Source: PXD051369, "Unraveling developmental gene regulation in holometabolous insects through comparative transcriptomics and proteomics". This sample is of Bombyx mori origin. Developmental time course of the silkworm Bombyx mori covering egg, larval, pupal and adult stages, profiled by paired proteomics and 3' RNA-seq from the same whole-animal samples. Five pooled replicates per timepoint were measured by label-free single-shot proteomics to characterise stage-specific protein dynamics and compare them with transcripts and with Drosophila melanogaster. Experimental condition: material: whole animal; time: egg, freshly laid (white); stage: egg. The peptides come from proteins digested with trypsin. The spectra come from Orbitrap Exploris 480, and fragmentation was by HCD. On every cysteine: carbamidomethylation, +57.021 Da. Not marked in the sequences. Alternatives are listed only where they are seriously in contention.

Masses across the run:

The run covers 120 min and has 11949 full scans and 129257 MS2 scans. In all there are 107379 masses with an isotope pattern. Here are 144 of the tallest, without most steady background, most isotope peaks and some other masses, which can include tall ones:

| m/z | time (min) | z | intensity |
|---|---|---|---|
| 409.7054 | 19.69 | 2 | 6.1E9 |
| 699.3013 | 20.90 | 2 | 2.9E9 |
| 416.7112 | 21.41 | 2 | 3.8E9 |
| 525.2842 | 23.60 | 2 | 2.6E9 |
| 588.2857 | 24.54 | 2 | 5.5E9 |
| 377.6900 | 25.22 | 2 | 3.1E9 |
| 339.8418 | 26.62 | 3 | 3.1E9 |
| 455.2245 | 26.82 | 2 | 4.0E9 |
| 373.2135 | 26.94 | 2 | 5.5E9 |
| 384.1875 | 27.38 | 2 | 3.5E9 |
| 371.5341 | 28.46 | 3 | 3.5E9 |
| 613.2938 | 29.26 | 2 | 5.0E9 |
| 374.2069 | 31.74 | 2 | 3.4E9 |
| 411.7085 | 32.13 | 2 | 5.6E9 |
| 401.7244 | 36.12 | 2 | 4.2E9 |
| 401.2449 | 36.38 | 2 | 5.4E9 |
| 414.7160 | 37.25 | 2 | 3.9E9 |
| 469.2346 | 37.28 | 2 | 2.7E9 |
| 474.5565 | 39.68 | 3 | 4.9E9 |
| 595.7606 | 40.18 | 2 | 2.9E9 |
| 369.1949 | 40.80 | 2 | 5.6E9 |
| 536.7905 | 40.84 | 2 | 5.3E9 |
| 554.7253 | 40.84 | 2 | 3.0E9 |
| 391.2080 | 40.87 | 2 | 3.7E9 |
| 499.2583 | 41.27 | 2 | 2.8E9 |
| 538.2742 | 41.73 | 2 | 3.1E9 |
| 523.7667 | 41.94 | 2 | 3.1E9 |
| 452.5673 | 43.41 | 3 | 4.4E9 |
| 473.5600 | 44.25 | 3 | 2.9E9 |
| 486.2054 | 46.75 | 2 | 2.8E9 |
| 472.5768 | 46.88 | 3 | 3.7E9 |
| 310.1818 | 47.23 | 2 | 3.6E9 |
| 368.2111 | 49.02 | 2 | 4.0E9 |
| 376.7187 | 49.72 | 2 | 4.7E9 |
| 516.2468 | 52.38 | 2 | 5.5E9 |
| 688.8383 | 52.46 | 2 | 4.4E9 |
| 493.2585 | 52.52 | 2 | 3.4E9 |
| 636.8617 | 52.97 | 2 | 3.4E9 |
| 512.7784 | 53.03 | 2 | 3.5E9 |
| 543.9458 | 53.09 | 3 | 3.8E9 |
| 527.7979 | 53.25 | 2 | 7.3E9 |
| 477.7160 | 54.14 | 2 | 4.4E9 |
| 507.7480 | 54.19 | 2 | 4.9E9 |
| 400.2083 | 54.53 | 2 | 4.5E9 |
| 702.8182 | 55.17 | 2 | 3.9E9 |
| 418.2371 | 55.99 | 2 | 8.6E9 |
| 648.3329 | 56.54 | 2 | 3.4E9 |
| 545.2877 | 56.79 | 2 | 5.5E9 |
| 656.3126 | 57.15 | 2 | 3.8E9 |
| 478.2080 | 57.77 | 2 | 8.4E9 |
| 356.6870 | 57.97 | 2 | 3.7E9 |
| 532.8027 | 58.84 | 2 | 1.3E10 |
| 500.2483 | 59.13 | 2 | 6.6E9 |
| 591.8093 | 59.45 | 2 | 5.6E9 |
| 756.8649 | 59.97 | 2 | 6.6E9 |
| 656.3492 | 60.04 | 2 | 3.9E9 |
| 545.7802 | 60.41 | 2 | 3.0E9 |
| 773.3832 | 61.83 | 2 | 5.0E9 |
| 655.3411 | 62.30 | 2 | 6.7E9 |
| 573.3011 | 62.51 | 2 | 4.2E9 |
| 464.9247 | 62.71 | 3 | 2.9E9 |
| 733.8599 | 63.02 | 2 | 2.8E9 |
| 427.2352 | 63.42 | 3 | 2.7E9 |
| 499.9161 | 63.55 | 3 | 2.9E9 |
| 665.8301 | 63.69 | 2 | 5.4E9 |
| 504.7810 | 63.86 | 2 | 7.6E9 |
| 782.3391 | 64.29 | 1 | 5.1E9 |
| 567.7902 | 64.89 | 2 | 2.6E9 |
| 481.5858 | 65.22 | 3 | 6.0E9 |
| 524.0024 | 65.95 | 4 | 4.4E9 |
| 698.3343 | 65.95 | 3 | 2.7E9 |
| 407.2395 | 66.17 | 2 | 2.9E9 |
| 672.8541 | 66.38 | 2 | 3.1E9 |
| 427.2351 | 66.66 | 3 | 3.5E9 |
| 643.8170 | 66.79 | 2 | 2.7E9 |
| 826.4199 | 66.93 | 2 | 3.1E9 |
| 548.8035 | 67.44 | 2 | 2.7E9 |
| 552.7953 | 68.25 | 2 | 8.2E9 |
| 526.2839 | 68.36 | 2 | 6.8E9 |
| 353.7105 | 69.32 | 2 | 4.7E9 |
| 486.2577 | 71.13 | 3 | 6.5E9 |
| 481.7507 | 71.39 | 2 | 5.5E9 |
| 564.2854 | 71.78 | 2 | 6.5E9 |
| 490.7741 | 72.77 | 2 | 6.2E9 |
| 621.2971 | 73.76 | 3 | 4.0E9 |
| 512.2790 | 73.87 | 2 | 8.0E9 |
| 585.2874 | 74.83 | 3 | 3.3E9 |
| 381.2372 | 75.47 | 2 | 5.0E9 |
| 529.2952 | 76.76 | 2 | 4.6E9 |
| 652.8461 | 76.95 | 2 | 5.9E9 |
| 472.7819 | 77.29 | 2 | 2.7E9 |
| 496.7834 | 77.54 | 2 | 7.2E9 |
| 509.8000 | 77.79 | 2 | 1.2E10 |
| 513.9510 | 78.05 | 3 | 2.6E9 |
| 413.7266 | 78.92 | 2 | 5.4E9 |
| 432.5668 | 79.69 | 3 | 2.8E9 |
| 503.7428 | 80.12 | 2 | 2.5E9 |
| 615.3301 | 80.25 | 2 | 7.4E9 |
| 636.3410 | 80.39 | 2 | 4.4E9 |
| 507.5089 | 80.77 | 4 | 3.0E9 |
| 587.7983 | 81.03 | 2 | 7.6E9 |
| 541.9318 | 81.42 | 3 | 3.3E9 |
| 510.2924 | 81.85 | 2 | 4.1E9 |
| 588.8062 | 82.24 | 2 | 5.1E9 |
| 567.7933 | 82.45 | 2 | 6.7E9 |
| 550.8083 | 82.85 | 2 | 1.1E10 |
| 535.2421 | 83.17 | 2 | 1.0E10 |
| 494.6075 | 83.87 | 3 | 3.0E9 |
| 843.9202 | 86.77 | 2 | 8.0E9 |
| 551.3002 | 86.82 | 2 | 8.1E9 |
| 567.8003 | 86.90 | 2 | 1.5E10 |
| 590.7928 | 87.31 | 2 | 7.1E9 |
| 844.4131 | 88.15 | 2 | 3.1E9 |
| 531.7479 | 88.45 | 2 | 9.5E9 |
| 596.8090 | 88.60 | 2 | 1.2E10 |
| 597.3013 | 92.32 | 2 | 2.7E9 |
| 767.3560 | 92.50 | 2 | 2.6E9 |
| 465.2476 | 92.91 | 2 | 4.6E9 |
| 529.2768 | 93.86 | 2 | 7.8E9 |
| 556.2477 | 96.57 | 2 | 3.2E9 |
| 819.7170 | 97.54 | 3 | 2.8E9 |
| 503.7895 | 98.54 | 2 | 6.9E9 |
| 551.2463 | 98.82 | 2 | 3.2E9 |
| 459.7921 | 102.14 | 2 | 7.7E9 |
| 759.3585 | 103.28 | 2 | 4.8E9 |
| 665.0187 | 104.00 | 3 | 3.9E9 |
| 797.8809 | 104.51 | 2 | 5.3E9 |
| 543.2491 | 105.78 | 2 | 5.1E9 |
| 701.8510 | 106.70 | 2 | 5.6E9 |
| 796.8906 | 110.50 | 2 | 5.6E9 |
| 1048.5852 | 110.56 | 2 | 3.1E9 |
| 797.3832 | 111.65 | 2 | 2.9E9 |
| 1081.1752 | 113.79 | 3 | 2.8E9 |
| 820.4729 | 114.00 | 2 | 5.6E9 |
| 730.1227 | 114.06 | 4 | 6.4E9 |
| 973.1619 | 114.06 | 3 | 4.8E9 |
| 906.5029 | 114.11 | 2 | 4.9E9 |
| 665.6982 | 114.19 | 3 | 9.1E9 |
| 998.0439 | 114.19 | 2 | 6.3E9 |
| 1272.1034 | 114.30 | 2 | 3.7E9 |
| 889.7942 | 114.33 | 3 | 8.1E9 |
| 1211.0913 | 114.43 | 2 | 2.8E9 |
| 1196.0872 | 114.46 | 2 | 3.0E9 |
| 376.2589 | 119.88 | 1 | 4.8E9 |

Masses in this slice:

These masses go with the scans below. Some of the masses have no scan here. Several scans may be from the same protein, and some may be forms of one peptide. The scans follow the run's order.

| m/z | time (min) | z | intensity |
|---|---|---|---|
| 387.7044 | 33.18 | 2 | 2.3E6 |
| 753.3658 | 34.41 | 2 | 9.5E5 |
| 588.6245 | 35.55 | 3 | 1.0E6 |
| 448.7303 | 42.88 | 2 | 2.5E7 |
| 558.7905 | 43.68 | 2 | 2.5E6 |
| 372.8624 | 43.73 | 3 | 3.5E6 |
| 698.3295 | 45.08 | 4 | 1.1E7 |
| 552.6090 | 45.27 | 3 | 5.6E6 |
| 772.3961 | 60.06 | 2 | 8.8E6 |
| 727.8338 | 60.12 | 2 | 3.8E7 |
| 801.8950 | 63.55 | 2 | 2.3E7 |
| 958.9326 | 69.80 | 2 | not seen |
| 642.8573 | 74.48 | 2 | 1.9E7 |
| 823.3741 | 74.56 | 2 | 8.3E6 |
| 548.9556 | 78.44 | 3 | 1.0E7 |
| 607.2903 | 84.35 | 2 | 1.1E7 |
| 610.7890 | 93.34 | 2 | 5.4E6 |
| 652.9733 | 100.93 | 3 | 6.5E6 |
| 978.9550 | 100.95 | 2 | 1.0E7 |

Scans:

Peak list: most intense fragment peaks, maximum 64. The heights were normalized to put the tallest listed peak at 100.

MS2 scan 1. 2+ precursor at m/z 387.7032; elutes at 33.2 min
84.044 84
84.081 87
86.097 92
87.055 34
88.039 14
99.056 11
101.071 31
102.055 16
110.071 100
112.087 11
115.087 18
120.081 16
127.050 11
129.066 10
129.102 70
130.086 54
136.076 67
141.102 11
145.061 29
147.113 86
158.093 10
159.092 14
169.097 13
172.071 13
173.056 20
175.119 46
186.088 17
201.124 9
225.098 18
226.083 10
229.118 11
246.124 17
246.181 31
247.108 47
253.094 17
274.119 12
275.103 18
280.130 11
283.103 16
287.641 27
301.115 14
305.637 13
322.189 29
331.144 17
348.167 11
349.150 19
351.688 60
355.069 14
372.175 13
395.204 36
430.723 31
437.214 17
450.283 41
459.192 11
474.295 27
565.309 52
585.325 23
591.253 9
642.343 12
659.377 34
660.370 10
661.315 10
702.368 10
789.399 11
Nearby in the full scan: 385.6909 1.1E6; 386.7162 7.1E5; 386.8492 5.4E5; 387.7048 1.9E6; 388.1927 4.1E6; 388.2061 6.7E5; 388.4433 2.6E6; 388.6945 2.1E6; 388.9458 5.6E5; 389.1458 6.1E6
Peptide: no confident match
Several fragments fit a peptide of similar m/z: QYGQNVASHDFRK/4 at m/z 388.19, with y1 147.113, b3 349.150, y3 450.283, y4 565.309, b5 591.253, y5 702.368, y6 789.399

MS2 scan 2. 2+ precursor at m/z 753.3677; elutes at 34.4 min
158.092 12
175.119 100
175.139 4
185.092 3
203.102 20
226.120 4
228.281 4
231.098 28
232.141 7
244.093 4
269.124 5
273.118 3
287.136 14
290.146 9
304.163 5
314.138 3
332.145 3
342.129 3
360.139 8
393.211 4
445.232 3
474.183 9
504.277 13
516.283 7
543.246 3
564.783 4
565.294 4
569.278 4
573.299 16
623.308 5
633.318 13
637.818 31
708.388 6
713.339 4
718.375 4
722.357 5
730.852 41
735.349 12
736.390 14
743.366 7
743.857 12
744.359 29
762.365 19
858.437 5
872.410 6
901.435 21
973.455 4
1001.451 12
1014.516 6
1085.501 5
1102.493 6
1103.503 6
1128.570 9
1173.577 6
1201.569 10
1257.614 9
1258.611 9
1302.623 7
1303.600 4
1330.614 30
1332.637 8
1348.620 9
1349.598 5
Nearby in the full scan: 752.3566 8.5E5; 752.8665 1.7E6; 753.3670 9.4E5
Peptide: TEENIREETVER isolated at M+1 (99%)
Protein: Enolase-phosphatase E1 (A0A8R2R8M9)
Interpreted peaks: {"158.092": "y1-NH3", "175.119": "y1", "203.102": "a2", "231.098": "b2", "244.093": "int. EN", "287.136": "y2-NH3", "304.163": "y2", "332.145": "a3", "342.129": "b3-H2O", "360.139": "b3", "474.183": "b4", "504.277": "y4", "516.283": "y8^2", "543.246": "b9-NH3^2", "564.783": "y9-NH3^2", "573.299": "y9^2", "633.318": "y5", "637.818": "y10^2", "743.366": "b6", "743.857": "parent-H2O^2", "744.359": "parent-NH3^2", "762.365": "y6", "872.410": "b7", "901.435": "y7-NH3", "973.455": "a8", "1001.451": "b8", "1014.516": "y8-NH3", "1102.493": "b9", "1103.503": "b9+i", "1128.570": "y9-NH3", "1173.577": "a10", "1201.569": "b10", "1257.614": "y10-NH3", "1258.611": "y10-NH3+i", "1302.623": "a11", "1330.614": "b11"}

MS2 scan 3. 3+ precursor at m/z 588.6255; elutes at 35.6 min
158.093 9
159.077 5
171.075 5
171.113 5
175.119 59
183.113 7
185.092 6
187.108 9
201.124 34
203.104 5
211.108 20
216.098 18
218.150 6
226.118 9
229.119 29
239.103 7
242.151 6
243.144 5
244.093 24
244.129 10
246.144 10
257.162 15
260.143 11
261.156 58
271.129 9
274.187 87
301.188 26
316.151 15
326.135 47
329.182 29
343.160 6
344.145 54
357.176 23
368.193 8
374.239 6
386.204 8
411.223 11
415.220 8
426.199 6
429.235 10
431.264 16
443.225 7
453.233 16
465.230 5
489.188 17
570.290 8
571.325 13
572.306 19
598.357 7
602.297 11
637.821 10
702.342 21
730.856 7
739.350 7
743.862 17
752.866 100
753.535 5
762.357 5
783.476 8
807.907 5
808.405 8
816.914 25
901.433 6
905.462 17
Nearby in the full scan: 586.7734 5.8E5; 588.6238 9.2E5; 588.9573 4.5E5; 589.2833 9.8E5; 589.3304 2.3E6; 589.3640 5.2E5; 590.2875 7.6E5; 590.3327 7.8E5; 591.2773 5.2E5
Peptide: MKTEENIREETVER (95%)
Protein: Enolase-phosphatase E1 (A0A8R2R8M9)
Interpreted peaks: {"158.093": "y1-NH3", "175.119": "y1", "244.129": "y4-NH3^2", "260.143": "b2", "357.176": "int. ENI", "386.204": "y3-NH3", "637.821": "y10^2", "702.342": "y11^2", "730.856": "b12^2", "743.862": "y12-H2O^2", "752.866": "y12^2", "762.357": "y6", "807.907": "y13-H2O^2", "808.405": "y13-NH3^2", "816.914": "y13^2", "901.433": "y7-NH3"}

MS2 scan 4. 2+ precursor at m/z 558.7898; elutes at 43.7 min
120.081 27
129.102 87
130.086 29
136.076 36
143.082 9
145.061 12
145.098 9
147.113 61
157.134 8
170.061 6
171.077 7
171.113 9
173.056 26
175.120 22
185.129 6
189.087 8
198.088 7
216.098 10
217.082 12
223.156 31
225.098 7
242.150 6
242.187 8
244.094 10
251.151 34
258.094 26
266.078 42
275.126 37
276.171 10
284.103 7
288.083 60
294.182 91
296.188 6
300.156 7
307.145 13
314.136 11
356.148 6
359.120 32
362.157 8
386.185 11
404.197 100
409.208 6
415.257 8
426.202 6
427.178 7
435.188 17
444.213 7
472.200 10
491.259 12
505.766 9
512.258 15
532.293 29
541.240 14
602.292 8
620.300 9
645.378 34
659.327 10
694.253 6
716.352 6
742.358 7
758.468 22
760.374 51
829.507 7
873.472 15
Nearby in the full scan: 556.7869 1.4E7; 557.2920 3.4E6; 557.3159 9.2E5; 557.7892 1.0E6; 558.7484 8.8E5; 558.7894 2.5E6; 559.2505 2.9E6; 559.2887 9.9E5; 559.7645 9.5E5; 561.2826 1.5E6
Peptide: DGDALLKPCK (99%)
Protein: Hemolymph juvenile hormone binding protein (hJHBP, Q9U555)
Interpreted peaks: {"129.102": "y1-H2O", "130.086": "y1-NH3", "145.061": "a2", "147.113": "y1", "173.056": "b2", "244.094": "int. GDA", "288.083": "b3", "300.156": "int. DAL", "307.145": "y2", "359.120": "b4", "386.185": "y3-H2O", "404.197": "y3", "415.257": "y7^2", "444.213": "a5", "472.200": "b5", "532.293": "y4", "645.378": "y5", "758.468": "y6"}

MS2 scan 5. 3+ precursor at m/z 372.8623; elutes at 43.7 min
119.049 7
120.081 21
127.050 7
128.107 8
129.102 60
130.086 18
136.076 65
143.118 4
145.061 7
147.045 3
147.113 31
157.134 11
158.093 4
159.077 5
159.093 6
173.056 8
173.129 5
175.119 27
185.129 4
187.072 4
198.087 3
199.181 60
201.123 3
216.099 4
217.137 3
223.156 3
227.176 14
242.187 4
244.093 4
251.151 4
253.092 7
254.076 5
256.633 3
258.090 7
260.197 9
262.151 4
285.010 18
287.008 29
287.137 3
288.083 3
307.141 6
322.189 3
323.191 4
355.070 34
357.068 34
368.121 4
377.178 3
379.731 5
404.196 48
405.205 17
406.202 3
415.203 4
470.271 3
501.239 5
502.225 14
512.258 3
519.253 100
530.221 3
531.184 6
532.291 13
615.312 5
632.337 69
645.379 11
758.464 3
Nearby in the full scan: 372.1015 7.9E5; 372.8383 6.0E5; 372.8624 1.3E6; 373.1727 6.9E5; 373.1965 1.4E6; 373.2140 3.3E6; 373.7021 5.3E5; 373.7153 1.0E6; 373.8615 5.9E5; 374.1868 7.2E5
The same neutral mass as scan 4, in a different charge state and at about the same time. Shared peaks include scan 4's b2, b3, y1, y2, y3, y4, y5 and y6.
Peptide: DGDALLKPCK (99%)
Protein: Hemolymph juvenile hormone binding protein (hJHBP, Q9U555)
Interpreted peaks: {"129.102": "y1-H2O", "130.086": "y1-NH3", "145.061": "a2", "147.113": "y1", "173.056": "b2", "288.083": "b3", "307.141": "y2", "323.191": "y5^2", "379.731": "y6^2", "404.196": "y3", "532.291": "y4", "645.379": "y5", "758.464": "y6"}

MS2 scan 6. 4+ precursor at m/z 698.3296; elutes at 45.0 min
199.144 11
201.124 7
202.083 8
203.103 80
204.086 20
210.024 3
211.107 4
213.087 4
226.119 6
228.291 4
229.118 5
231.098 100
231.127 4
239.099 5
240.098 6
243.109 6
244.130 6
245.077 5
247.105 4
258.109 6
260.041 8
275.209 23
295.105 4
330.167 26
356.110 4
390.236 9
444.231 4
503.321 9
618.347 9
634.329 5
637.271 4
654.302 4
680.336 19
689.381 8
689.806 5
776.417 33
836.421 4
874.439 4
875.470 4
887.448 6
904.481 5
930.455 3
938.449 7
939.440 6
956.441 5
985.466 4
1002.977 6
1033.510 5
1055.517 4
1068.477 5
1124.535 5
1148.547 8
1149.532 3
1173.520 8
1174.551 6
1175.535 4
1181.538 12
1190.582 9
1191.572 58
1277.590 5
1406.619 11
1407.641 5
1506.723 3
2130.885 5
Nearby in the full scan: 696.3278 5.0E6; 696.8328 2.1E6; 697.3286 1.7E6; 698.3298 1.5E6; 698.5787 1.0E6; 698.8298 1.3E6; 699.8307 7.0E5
Peptide: TEVVDNQEQNKVEEDEQSADIDKK (99%)
Protein: Enolase-phosphatase E1 (A0A8R2R8M9)
Interpreted peaks: {"199.144": "int. VV", "201.124": "int. EV-CO", "203.103": "a2", "211.107": "int. EV-H2O", "213.087": "b2-H2O", "229.118": "int. EV", "231.098": "b2", "240.098": "int. QE-H2O", "243.109": "int. NQ", "244.130": "int. DK", "245.077": "int. ED", "258.109": "int. QE", "275.209": "y2", "330.167": "b3", "390.236": "y3", "444.231": "y8-NH3^2", "503.321": "y4", "618.347": "y5", "689.381": "y6", "776.417": "y7", "887.448": "y8-NH3", "904.481": "y8", "938.449": "y16^2", "1002.977": "y17^2", "1033.510": "y9", "1148.547": "y10", "1181.538": "y20^2", "1277.590": "y11"}

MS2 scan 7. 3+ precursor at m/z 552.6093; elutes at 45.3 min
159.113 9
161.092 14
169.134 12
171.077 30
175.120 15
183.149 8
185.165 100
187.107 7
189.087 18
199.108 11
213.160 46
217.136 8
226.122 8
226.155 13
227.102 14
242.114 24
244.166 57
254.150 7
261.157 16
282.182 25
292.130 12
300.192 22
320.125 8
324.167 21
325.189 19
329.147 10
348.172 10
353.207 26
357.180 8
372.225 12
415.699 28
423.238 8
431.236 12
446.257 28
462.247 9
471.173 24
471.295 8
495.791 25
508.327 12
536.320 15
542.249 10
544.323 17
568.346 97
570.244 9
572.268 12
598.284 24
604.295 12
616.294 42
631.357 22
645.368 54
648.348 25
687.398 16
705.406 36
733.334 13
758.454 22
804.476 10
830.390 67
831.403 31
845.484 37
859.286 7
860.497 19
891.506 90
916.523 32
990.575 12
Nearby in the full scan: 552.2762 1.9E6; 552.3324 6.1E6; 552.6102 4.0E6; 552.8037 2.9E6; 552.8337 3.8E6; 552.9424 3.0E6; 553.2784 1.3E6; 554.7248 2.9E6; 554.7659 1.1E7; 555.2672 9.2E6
Peptide: AAKDETPLPEEDVNK (90%)
Protein: Eukaryotic translation initiation factor 3 subunit H (Q9GV27)
Interpreted peaks: {"254.150": "b3-NH3", "261.157": "y2", "348.172": "b7-H2O^2", "357.180": "b7^2", "415.699": "y7^2", "462.247": "b9^2", "598.284": "b6-H2O", "604.295": "y5", "616.294": "b6", "733.334": "y6", "830.390": "y7"}
Looks chimeric with: IVSVHPVGAPK/2 at m/z 552.33, with b2 213.160, y2 244.166, b3 300.192, y4 372.225, y5 471.295, b5 536.320, y6 568.346, y7 705.406, y8 804.476, b9 860.497, y9 891.506, y10 990.575

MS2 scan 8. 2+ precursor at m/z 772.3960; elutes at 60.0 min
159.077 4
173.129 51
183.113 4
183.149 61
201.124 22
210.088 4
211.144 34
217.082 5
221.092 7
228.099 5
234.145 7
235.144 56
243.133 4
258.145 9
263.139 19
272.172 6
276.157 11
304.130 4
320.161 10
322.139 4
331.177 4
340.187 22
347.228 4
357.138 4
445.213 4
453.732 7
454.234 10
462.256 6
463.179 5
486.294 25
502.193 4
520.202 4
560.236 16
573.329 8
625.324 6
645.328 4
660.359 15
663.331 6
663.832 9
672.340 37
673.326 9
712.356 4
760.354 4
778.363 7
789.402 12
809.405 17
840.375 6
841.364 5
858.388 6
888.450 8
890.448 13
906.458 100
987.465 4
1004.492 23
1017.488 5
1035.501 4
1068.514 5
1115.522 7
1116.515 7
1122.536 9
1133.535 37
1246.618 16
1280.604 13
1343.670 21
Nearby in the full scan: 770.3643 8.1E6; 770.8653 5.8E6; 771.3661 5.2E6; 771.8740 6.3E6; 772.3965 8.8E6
Peptide: TVPLENTESSPIEK (99%)
Protein: Enolase-phosphatase E1 (A0A8R2R8M9)
Interpreted peaks: {"173.129": "a2", "183.113": "b2-H2O", "201.124": "b2", "258.145": "y2-H2O", "276.157": "y2", "340.187": "int. PLE", "454.234": "int. PLEN", "486.294": "y4", "573.329": "y5", "660.359": "y6", "663.331": "y12-H2O^2", "663.832": "y12-NH3^2", "672.340": "y12^2", "789.402": "y7", "890.448": "y8", "987.465": "y9-NH3", "1004.492": "y9", "1115.522": "y10-H2O", "1116.515": "y10-NH3", "1133.535": "y10", "1246.618": "y11", "1343.670": "y12"}

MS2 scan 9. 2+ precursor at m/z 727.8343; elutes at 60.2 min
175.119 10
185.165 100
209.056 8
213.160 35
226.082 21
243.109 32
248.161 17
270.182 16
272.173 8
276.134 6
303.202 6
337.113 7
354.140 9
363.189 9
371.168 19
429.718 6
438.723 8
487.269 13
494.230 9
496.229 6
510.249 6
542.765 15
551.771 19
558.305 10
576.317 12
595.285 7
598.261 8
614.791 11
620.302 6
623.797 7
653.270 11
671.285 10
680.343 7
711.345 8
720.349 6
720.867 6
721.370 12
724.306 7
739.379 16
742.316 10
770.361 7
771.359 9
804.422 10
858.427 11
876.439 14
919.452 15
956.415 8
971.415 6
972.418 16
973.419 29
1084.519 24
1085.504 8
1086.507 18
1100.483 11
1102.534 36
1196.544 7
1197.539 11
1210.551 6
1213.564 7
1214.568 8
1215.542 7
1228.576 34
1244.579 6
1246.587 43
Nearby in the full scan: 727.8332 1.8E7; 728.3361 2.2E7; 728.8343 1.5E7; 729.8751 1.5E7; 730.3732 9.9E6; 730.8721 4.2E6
Peptide: NQQISDFQMDTK (99%)
Protein: Hemolymph juvenile hormone binding protein (hJHBP, Q9U555)
Interpreted peaks: {"226.082": "b2-NH3", "243.109": "b2", "248.161": "y2", "354.140": "b3-NH3", "363.189": "y3", "371.168": "b3", "494.230": "y4", "971.415": "y8"}

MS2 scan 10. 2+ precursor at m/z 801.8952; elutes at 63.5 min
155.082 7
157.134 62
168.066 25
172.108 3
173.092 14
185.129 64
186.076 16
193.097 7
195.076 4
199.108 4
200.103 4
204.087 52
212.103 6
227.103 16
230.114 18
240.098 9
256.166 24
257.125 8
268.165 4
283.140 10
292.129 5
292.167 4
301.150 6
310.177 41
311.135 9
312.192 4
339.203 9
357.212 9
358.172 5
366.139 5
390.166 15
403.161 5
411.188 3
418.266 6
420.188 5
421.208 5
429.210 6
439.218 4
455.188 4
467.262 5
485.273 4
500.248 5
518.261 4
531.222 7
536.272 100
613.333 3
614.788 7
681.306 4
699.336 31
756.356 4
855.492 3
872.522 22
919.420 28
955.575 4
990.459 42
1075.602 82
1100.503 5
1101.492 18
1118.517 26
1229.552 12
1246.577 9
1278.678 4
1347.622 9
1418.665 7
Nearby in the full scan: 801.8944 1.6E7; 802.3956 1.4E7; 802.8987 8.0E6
Peptide: NLN(+730.26)ITGLK (90%)
Protein: Hemolymph juvenile hormone binding protein (hJHBP, Q9U555)
Interpreted peaks: {"168.066": "oxonium HexNAc-2H2O", "186.076": "oxonium HexNAc-H2O", "204.087": "oxonium HexNAc", "366.139": "oxonium HexHexNAc", "418.266": "y4", "613.333": "b6", "872.522": "Y0", "1075.602": "Y1", "1278.678": "Y2"}

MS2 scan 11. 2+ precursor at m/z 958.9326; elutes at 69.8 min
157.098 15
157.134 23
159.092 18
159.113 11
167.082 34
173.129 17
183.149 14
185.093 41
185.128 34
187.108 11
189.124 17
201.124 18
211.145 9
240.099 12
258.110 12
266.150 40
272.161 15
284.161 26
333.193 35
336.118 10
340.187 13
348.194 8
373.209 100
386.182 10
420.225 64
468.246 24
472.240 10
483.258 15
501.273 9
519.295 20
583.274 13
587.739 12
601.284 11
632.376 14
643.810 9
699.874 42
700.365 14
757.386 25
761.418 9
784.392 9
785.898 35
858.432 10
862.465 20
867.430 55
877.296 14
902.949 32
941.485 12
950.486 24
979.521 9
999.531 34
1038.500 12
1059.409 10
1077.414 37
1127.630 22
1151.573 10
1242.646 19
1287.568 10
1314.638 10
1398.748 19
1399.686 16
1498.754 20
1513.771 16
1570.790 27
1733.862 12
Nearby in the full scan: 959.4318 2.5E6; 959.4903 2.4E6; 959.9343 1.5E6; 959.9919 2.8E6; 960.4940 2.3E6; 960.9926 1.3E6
Peptide: TVAAEESCNDPIEQPSVA (99%)
Protein: Enolase-phosphatase E1 (A0A8R2R8M9)
Interpreted peaks: {"173.129": "a2", "189.124": "y2", "201.124": "b2", "266.150": "int. PSV-H2O", "272.161": "b3", "284.161": "int. PSV", "340.187": "int. PIE", "373.209": "y4", "468.246": "int. PIEQ", "472.240": "b5", "483.258": "y5-H2O", "501.273": "y5", "583.274": "b6-H2O", "601.284": "b6", "1059.409": "b10-H2O", "1077.414": "b10", "1287.568": "b12"}
Looks chimeric with: IAYGDGVDKHTELVSWK/2 at m/z 959.49, with b2 185.128, y2 333.193, b3 348.194, y3 420.225, y4 519.295, y5 632.376, y6 761.418, y7 862.465, y8 999.531, y9 1127.630, y10 1242.646, y12 1398.748, b13 1399.686, b14 1498.754, y13 1513.771, y14 1570.790, y15 1733.862

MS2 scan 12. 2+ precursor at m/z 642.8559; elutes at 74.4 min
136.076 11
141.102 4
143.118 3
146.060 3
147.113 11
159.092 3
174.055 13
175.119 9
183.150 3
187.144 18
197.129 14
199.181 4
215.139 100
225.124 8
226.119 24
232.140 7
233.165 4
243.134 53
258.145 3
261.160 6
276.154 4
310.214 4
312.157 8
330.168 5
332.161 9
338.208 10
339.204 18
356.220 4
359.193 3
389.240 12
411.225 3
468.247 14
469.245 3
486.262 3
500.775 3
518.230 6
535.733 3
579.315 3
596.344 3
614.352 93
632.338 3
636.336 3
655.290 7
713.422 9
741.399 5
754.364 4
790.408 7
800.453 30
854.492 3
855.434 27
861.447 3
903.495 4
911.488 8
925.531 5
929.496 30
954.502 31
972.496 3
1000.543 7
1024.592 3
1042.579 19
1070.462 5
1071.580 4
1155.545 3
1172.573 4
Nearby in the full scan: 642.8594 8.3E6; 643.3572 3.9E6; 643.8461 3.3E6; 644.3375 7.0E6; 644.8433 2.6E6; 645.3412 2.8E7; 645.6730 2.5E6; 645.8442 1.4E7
Peptide: EIIESVPQIEK (99%)
Protein: Enolase-phosphatase E1 (A0A8R2R8M9)
Interpreted peaks: {"147.113": "y1", "197.129": "int. VP", "215.139": "a2", "225.124": "b2-H2O", "226.119": "int. PQ", "243.134": "b2", "258.145": "y2-H2O", "276.154": "y2", "312.157": "int. IES-H2O", "330.168": "int. IES", "338.208": "b3-H2O", "339.204": "int. PQI", "356.220": "b3", "389.240": "y3", "468.247": "int. PQIE", "596.344": "y5-H2O", "614.352": "y5", "713.422": "y6", "800.453": "y7", "911.488": "y8-H2O", "929.496": "y8", "1042.579": "y9"}

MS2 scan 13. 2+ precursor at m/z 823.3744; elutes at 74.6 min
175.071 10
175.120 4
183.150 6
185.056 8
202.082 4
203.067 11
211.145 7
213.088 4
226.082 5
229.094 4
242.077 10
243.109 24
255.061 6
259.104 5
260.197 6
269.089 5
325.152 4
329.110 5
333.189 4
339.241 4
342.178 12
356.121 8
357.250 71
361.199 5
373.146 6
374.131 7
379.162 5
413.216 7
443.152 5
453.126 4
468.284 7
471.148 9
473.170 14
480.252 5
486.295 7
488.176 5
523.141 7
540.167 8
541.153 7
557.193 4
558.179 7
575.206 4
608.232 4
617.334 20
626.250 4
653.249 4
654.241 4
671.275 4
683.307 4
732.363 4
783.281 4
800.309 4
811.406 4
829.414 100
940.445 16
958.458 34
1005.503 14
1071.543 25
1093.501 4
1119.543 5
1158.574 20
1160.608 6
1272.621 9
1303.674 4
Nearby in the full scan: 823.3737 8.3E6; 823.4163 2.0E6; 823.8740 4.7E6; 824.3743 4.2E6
Peptide: DSGNNSLEPDMEPLK (99%)
Protein: Hemolymph juvenile hormone binding protein (hJHBP, Q9U555)
Interpreted peaks: {"175.071": "a2", "183.150": "int. PL-CO", "185.056": "b2-H2O", "202.082": "int. NS", "203.067": "b2", "211.145": "int. PL", "213.088": "int. PD", "229.094": "int. NN", "242.077": "b3-H2O", "259.104": "int. SGN", "260.197": "y2", "339.241": "y3-H2O", "356.121": "b4-H2O", "357.250": "y3", "373.146": "int. SGNN", "374.131": "b4", "468.284": "y4-H2O", "471.148": "b5-NH3", "473.170": "int. EPDM", "486.295": "y4", "488.176": "b5", "557.193": "b6-H2O", "558.179": "b6-NH3", "575.206": "b6", "617.334": "y5", "683.307": "int. PDMEPL", "732.363": "y6", "800.309": "b8-NH3", "811.406": "y7-H2O", "829.414": "y7", "940.445": "y8-H2O", "958.458": "y8", "1071.543": "y9", "1158.574": "y10", "1272.621": "y11"}
Looks chimeric with: NQVALNPNNTVFDAK/2 at m/z 822.92, with b2 243.109, b3 342.178, b4 413.216, y9 1005.503, y10 1119.543, y12 1303.674

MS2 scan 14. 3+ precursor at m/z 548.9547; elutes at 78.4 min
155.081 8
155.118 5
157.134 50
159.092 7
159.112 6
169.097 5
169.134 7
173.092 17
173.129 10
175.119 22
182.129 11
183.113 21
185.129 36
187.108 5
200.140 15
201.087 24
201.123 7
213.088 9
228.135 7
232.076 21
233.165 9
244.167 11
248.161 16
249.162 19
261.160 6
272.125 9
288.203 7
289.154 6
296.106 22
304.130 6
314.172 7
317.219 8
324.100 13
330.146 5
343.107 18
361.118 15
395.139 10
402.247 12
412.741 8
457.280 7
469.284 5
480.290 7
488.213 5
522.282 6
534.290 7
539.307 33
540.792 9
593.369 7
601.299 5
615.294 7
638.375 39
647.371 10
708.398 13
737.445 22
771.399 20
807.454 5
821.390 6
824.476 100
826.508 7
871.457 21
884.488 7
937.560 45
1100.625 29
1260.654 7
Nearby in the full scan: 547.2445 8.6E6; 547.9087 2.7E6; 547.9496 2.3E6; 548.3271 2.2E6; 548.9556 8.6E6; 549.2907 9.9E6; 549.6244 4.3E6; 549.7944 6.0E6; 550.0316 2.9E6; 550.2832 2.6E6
Peptide: IAEACYISVVHNIR (99%)
Protein: Hemolymph juvenile hormone binding protein (hJHBP, Q9U555)
Interpreted peaks: {"157.134": "a2", "159.112": "int. SV-CO", "169.097": "int. SV-H2O", "173.092": "int. AE-CO", "173.129": "int. IS-CO", "175.119": "y1", "183.113": "int. IS-H2O", "185.129": "b2", "187.108": "int. SV", "200.140": "int. NI-CO", "201.087": "int. AE", "201.123": "int. IS", "228.135": "int. NI", "232.076": "int. AC", "272.125": "int. AEA", "288.203": "y2", "296.106": "int. CY-CO", "314.172": "b3", "324.100": "int. CY", "343.107": "int. EAC-H2O", "361.118": "int. EAC", "395.139": "int. ACY", "402.247": "y3", "412.741": "y7^2", "469.284": "y8^2", "522.282": "y4-NH3", "539.307": "y4", "638.375": "y5", "737.445": "y6", "807.454": "y7-NH3", "821.390": "b7", "824.476": "y7", "937.560": "y8", "1100.625": "y9", "1260.654": "y10"}

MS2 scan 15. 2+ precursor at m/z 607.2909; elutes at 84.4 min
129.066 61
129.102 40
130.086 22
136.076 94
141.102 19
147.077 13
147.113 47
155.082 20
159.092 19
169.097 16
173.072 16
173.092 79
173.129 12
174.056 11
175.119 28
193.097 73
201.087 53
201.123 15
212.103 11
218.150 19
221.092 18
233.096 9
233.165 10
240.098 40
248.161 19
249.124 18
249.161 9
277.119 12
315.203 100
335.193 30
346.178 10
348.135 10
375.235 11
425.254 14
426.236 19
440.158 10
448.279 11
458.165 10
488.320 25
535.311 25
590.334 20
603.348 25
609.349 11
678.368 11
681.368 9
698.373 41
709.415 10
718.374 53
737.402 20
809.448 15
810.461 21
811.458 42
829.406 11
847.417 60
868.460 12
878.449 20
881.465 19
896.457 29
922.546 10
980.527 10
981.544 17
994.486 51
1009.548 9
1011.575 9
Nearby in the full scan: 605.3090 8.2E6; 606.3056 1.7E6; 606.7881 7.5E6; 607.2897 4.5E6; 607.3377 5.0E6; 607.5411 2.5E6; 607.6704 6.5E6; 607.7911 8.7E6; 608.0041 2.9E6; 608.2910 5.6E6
Peptide: unassigned

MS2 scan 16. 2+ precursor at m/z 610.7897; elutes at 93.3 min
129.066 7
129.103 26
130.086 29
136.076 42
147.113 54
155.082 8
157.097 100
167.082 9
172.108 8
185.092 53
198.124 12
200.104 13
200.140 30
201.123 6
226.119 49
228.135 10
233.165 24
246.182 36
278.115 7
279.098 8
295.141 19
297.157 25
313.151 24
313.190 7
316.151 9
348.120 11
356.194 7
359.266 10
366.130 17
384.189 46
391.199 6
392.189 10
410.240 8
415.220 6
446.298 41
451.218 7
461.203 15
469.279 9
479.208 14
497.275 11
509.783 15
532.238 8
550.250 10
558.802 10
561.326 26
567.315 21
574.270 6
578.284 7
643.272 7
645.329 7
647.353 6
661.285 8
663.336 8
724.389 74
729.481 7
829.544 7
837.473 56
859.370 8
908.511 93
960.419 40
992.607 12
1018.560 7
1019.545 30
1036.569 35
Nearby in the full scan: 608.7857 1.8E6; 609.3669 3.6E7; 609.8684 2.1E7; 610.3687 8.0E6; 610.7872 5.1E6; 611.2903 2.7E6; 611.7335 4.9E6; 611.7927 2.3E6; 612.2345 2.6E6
Peptide: no confident match

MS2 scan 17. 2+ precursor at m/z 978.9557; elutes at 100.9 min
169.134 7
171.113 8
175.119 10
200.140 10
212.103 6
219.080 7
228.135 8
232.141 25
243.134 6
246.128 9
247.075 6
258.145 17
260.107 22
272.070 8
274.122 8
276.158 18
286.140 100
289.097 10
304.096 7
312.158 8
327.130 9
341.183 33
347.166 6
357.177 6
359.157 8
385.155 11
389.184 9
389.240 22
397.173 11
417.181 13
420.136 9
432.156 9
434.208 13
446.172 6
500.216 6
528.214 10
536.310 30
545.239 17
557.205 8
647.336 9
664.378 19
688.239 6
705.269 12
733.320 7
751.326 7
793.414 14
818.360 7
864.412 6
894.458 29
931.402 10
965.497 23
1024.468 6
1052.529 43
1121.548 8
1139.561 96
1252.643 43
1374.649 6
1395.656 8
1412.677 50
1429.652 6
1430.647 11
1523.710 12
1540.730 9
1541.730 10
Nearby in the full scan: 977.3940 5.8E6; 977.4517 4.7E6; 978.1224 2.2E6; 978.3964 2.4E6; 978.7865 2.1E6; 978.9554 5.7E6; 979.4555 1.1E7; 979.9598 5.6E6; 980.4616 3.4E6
Peptide: LGDMQCLSSATEQFLEK (99%)
Protein: Hemolymph juvenile hormone binding protein (hJHBP, Q9U555)
Interpreted peaks: {"171.113": "b2", "219.080": "int. DM-CO", "243.134": "int. LE", "246.128": "int. CL-CO", "247.075": "int. DM", "258.145": "a3", "260.107": "int. MQ", "274.122": "int. CL", "276.158": "y2", "286.140": "b3", "289.097": "int. QC", "304.096": "int. GDM", "359.157": "int. TEQ", "389.184": "a4", "389.240": "y3", "417.181": "b4", "420.136": "int. MQC", "432.156": "int. GDMQ", "528.214": "b5-NH3", "536.310": "y4", "545.239": "b5", "647.336": "y5-NH3", "688.239": "b6-NH3", "705.269": "b6", "793.414": "y6", "818.360": "b7", "894.458": "y7", "965.497": "y8", "1052.529": "y9", "1121.548": "y10-H2O", "1139.561": "y10", "1252.643": "y11", "1395.656": "y12-NH3", "1412.677": "y12", "1523.710": "y13-NH3", "1540.730": "y13", "1541.730": "y13+i"}

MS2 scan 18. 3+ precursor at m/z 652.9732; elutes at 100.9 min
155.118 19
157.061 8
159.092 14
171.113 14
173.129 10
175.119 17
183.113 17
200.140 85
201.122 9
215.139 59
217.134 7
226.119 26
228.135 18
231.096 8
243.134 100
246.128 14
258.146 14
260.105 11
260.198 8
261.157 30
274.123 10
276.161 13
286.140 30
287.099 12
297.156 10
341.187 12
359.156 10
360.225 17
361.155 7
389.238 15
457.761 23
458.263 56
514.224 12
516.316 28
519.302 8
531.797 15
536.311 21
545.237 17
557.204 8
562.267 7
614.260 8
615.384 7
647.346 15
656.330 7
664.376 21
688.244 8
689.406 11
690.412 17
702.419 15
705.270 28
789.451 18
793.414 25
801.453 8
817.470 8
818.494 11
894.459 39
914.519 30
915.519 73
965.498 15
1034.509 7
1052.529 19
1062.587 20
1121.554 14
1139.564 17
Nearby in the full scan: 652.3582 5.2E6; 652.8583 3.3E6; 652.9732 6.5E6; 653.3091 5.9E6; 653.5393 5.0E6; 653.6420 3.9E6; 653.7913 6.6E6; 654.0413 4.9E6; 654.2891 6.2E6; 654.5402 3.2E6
Same neutral mass as scan 17, in a different charge state and at about the same time. Recurring here: scan 17's b6, y3, y4, y6, y7, y8, y9 and y10.
Peptide: LGDMQCLSSATEQFLEK (99%)
Protein: Hemolymph juvenile hormone binding protein (hJHBP, Q9U555)
Interpreted peaks: {"171.113": "b2", "258.146": "a3", "286.140": "b3", "359.156": "int. TEQ", "361.155": "int. CLS", "389.238": "y3", "536.311": "y4", "545.237": "b5", "647.346": "y5-NH3", "664.376": "y5", "688.244": "b6-NH3", "705.270": "b6", "793.414": "y6", "894.459": "y7", "965.498": "y8", "1034.509": "y9-H2O", "1052.529": "y9", "1121.554": "y10-H2O", "1139.564": "y10"}

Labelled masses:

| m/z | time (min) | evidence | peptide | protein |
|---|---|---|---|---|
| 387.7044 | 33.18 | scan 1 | unknown | - |
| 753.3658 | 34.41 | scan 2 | TEENIREETVER isolated at M+1 | Enolase-phosphatase E1 (A0A8R2R8M9) |
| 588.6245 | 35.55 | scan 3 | MKTEENIREETVER | Enolase-phosphatase E1 (A0A8R2R8M9) |
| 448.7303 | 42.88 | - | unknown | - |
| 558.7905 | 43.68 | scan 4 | DGDALLKPCK | hJHBP |
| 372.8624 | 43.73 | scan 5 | DGDALLKPCK | hJHBP |
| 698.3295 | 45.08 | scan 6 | TEVVDNQEQNKVEEDEQSADIDKK | Enolase-phosphatase E1 (A0A8R2R8M9) |
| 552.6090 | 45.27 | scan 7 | AAKDETPLPEEDVNK | Eukaryotic translation initiation factor 3 subunit H (Q9GV27) |
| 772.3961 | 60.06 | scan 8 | TVPLENTESSPIEK | Enolase-phosphatase E1 (A0A8R2R8M9) |
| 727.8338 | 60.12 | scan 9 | NQQISDFQMDTK | hJHBP |
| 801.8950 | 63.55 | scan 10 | NLN(+730.26)ITGLK | hJHBP |
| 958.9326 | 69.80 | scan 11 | TVAAEESCNDPIEQPSVA | Enolase-phosphatase E1 (A0A8R2R8M9) |
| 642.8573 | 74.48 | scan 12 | EIIESVPQIEK | Enolase-phosphatase E1 (A0A8R2R8M9) |
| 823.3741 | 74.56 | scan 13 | DSGNNSLEPDMEPLK | hJHBP |
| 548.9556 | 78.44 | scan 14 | IAEACYISVVHNIR | hJHBP |
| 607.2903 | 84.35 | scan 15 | unknown | - |
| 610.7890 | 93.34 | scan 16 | unknown | - |
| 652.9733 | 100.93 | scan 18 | LGDMQCLSSATEQFLEK | hJHBP |
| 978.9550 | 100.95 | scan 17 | LGDMQCLSSATEQFLEK | hJHBP |

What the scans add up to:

- Scans 2, 3, 6, 8, 11 and 12: 6 peptides of Enolase-phosphatase E1 (A0A8R2R8M9). These scans cover residues 1986-1999, 2024-2061, 2068-2078 and 2215-2232 of its 2232 residues.
- Scans 4, 5, 9, 10, 13, 14, 17 and 18: 6 peptides of Hemolymph juvenile hormone binding protein (hJHBP, Q9U555). These scans cover residues 19-45, 82-101, 190-204 and 214-227 of its 243 residues.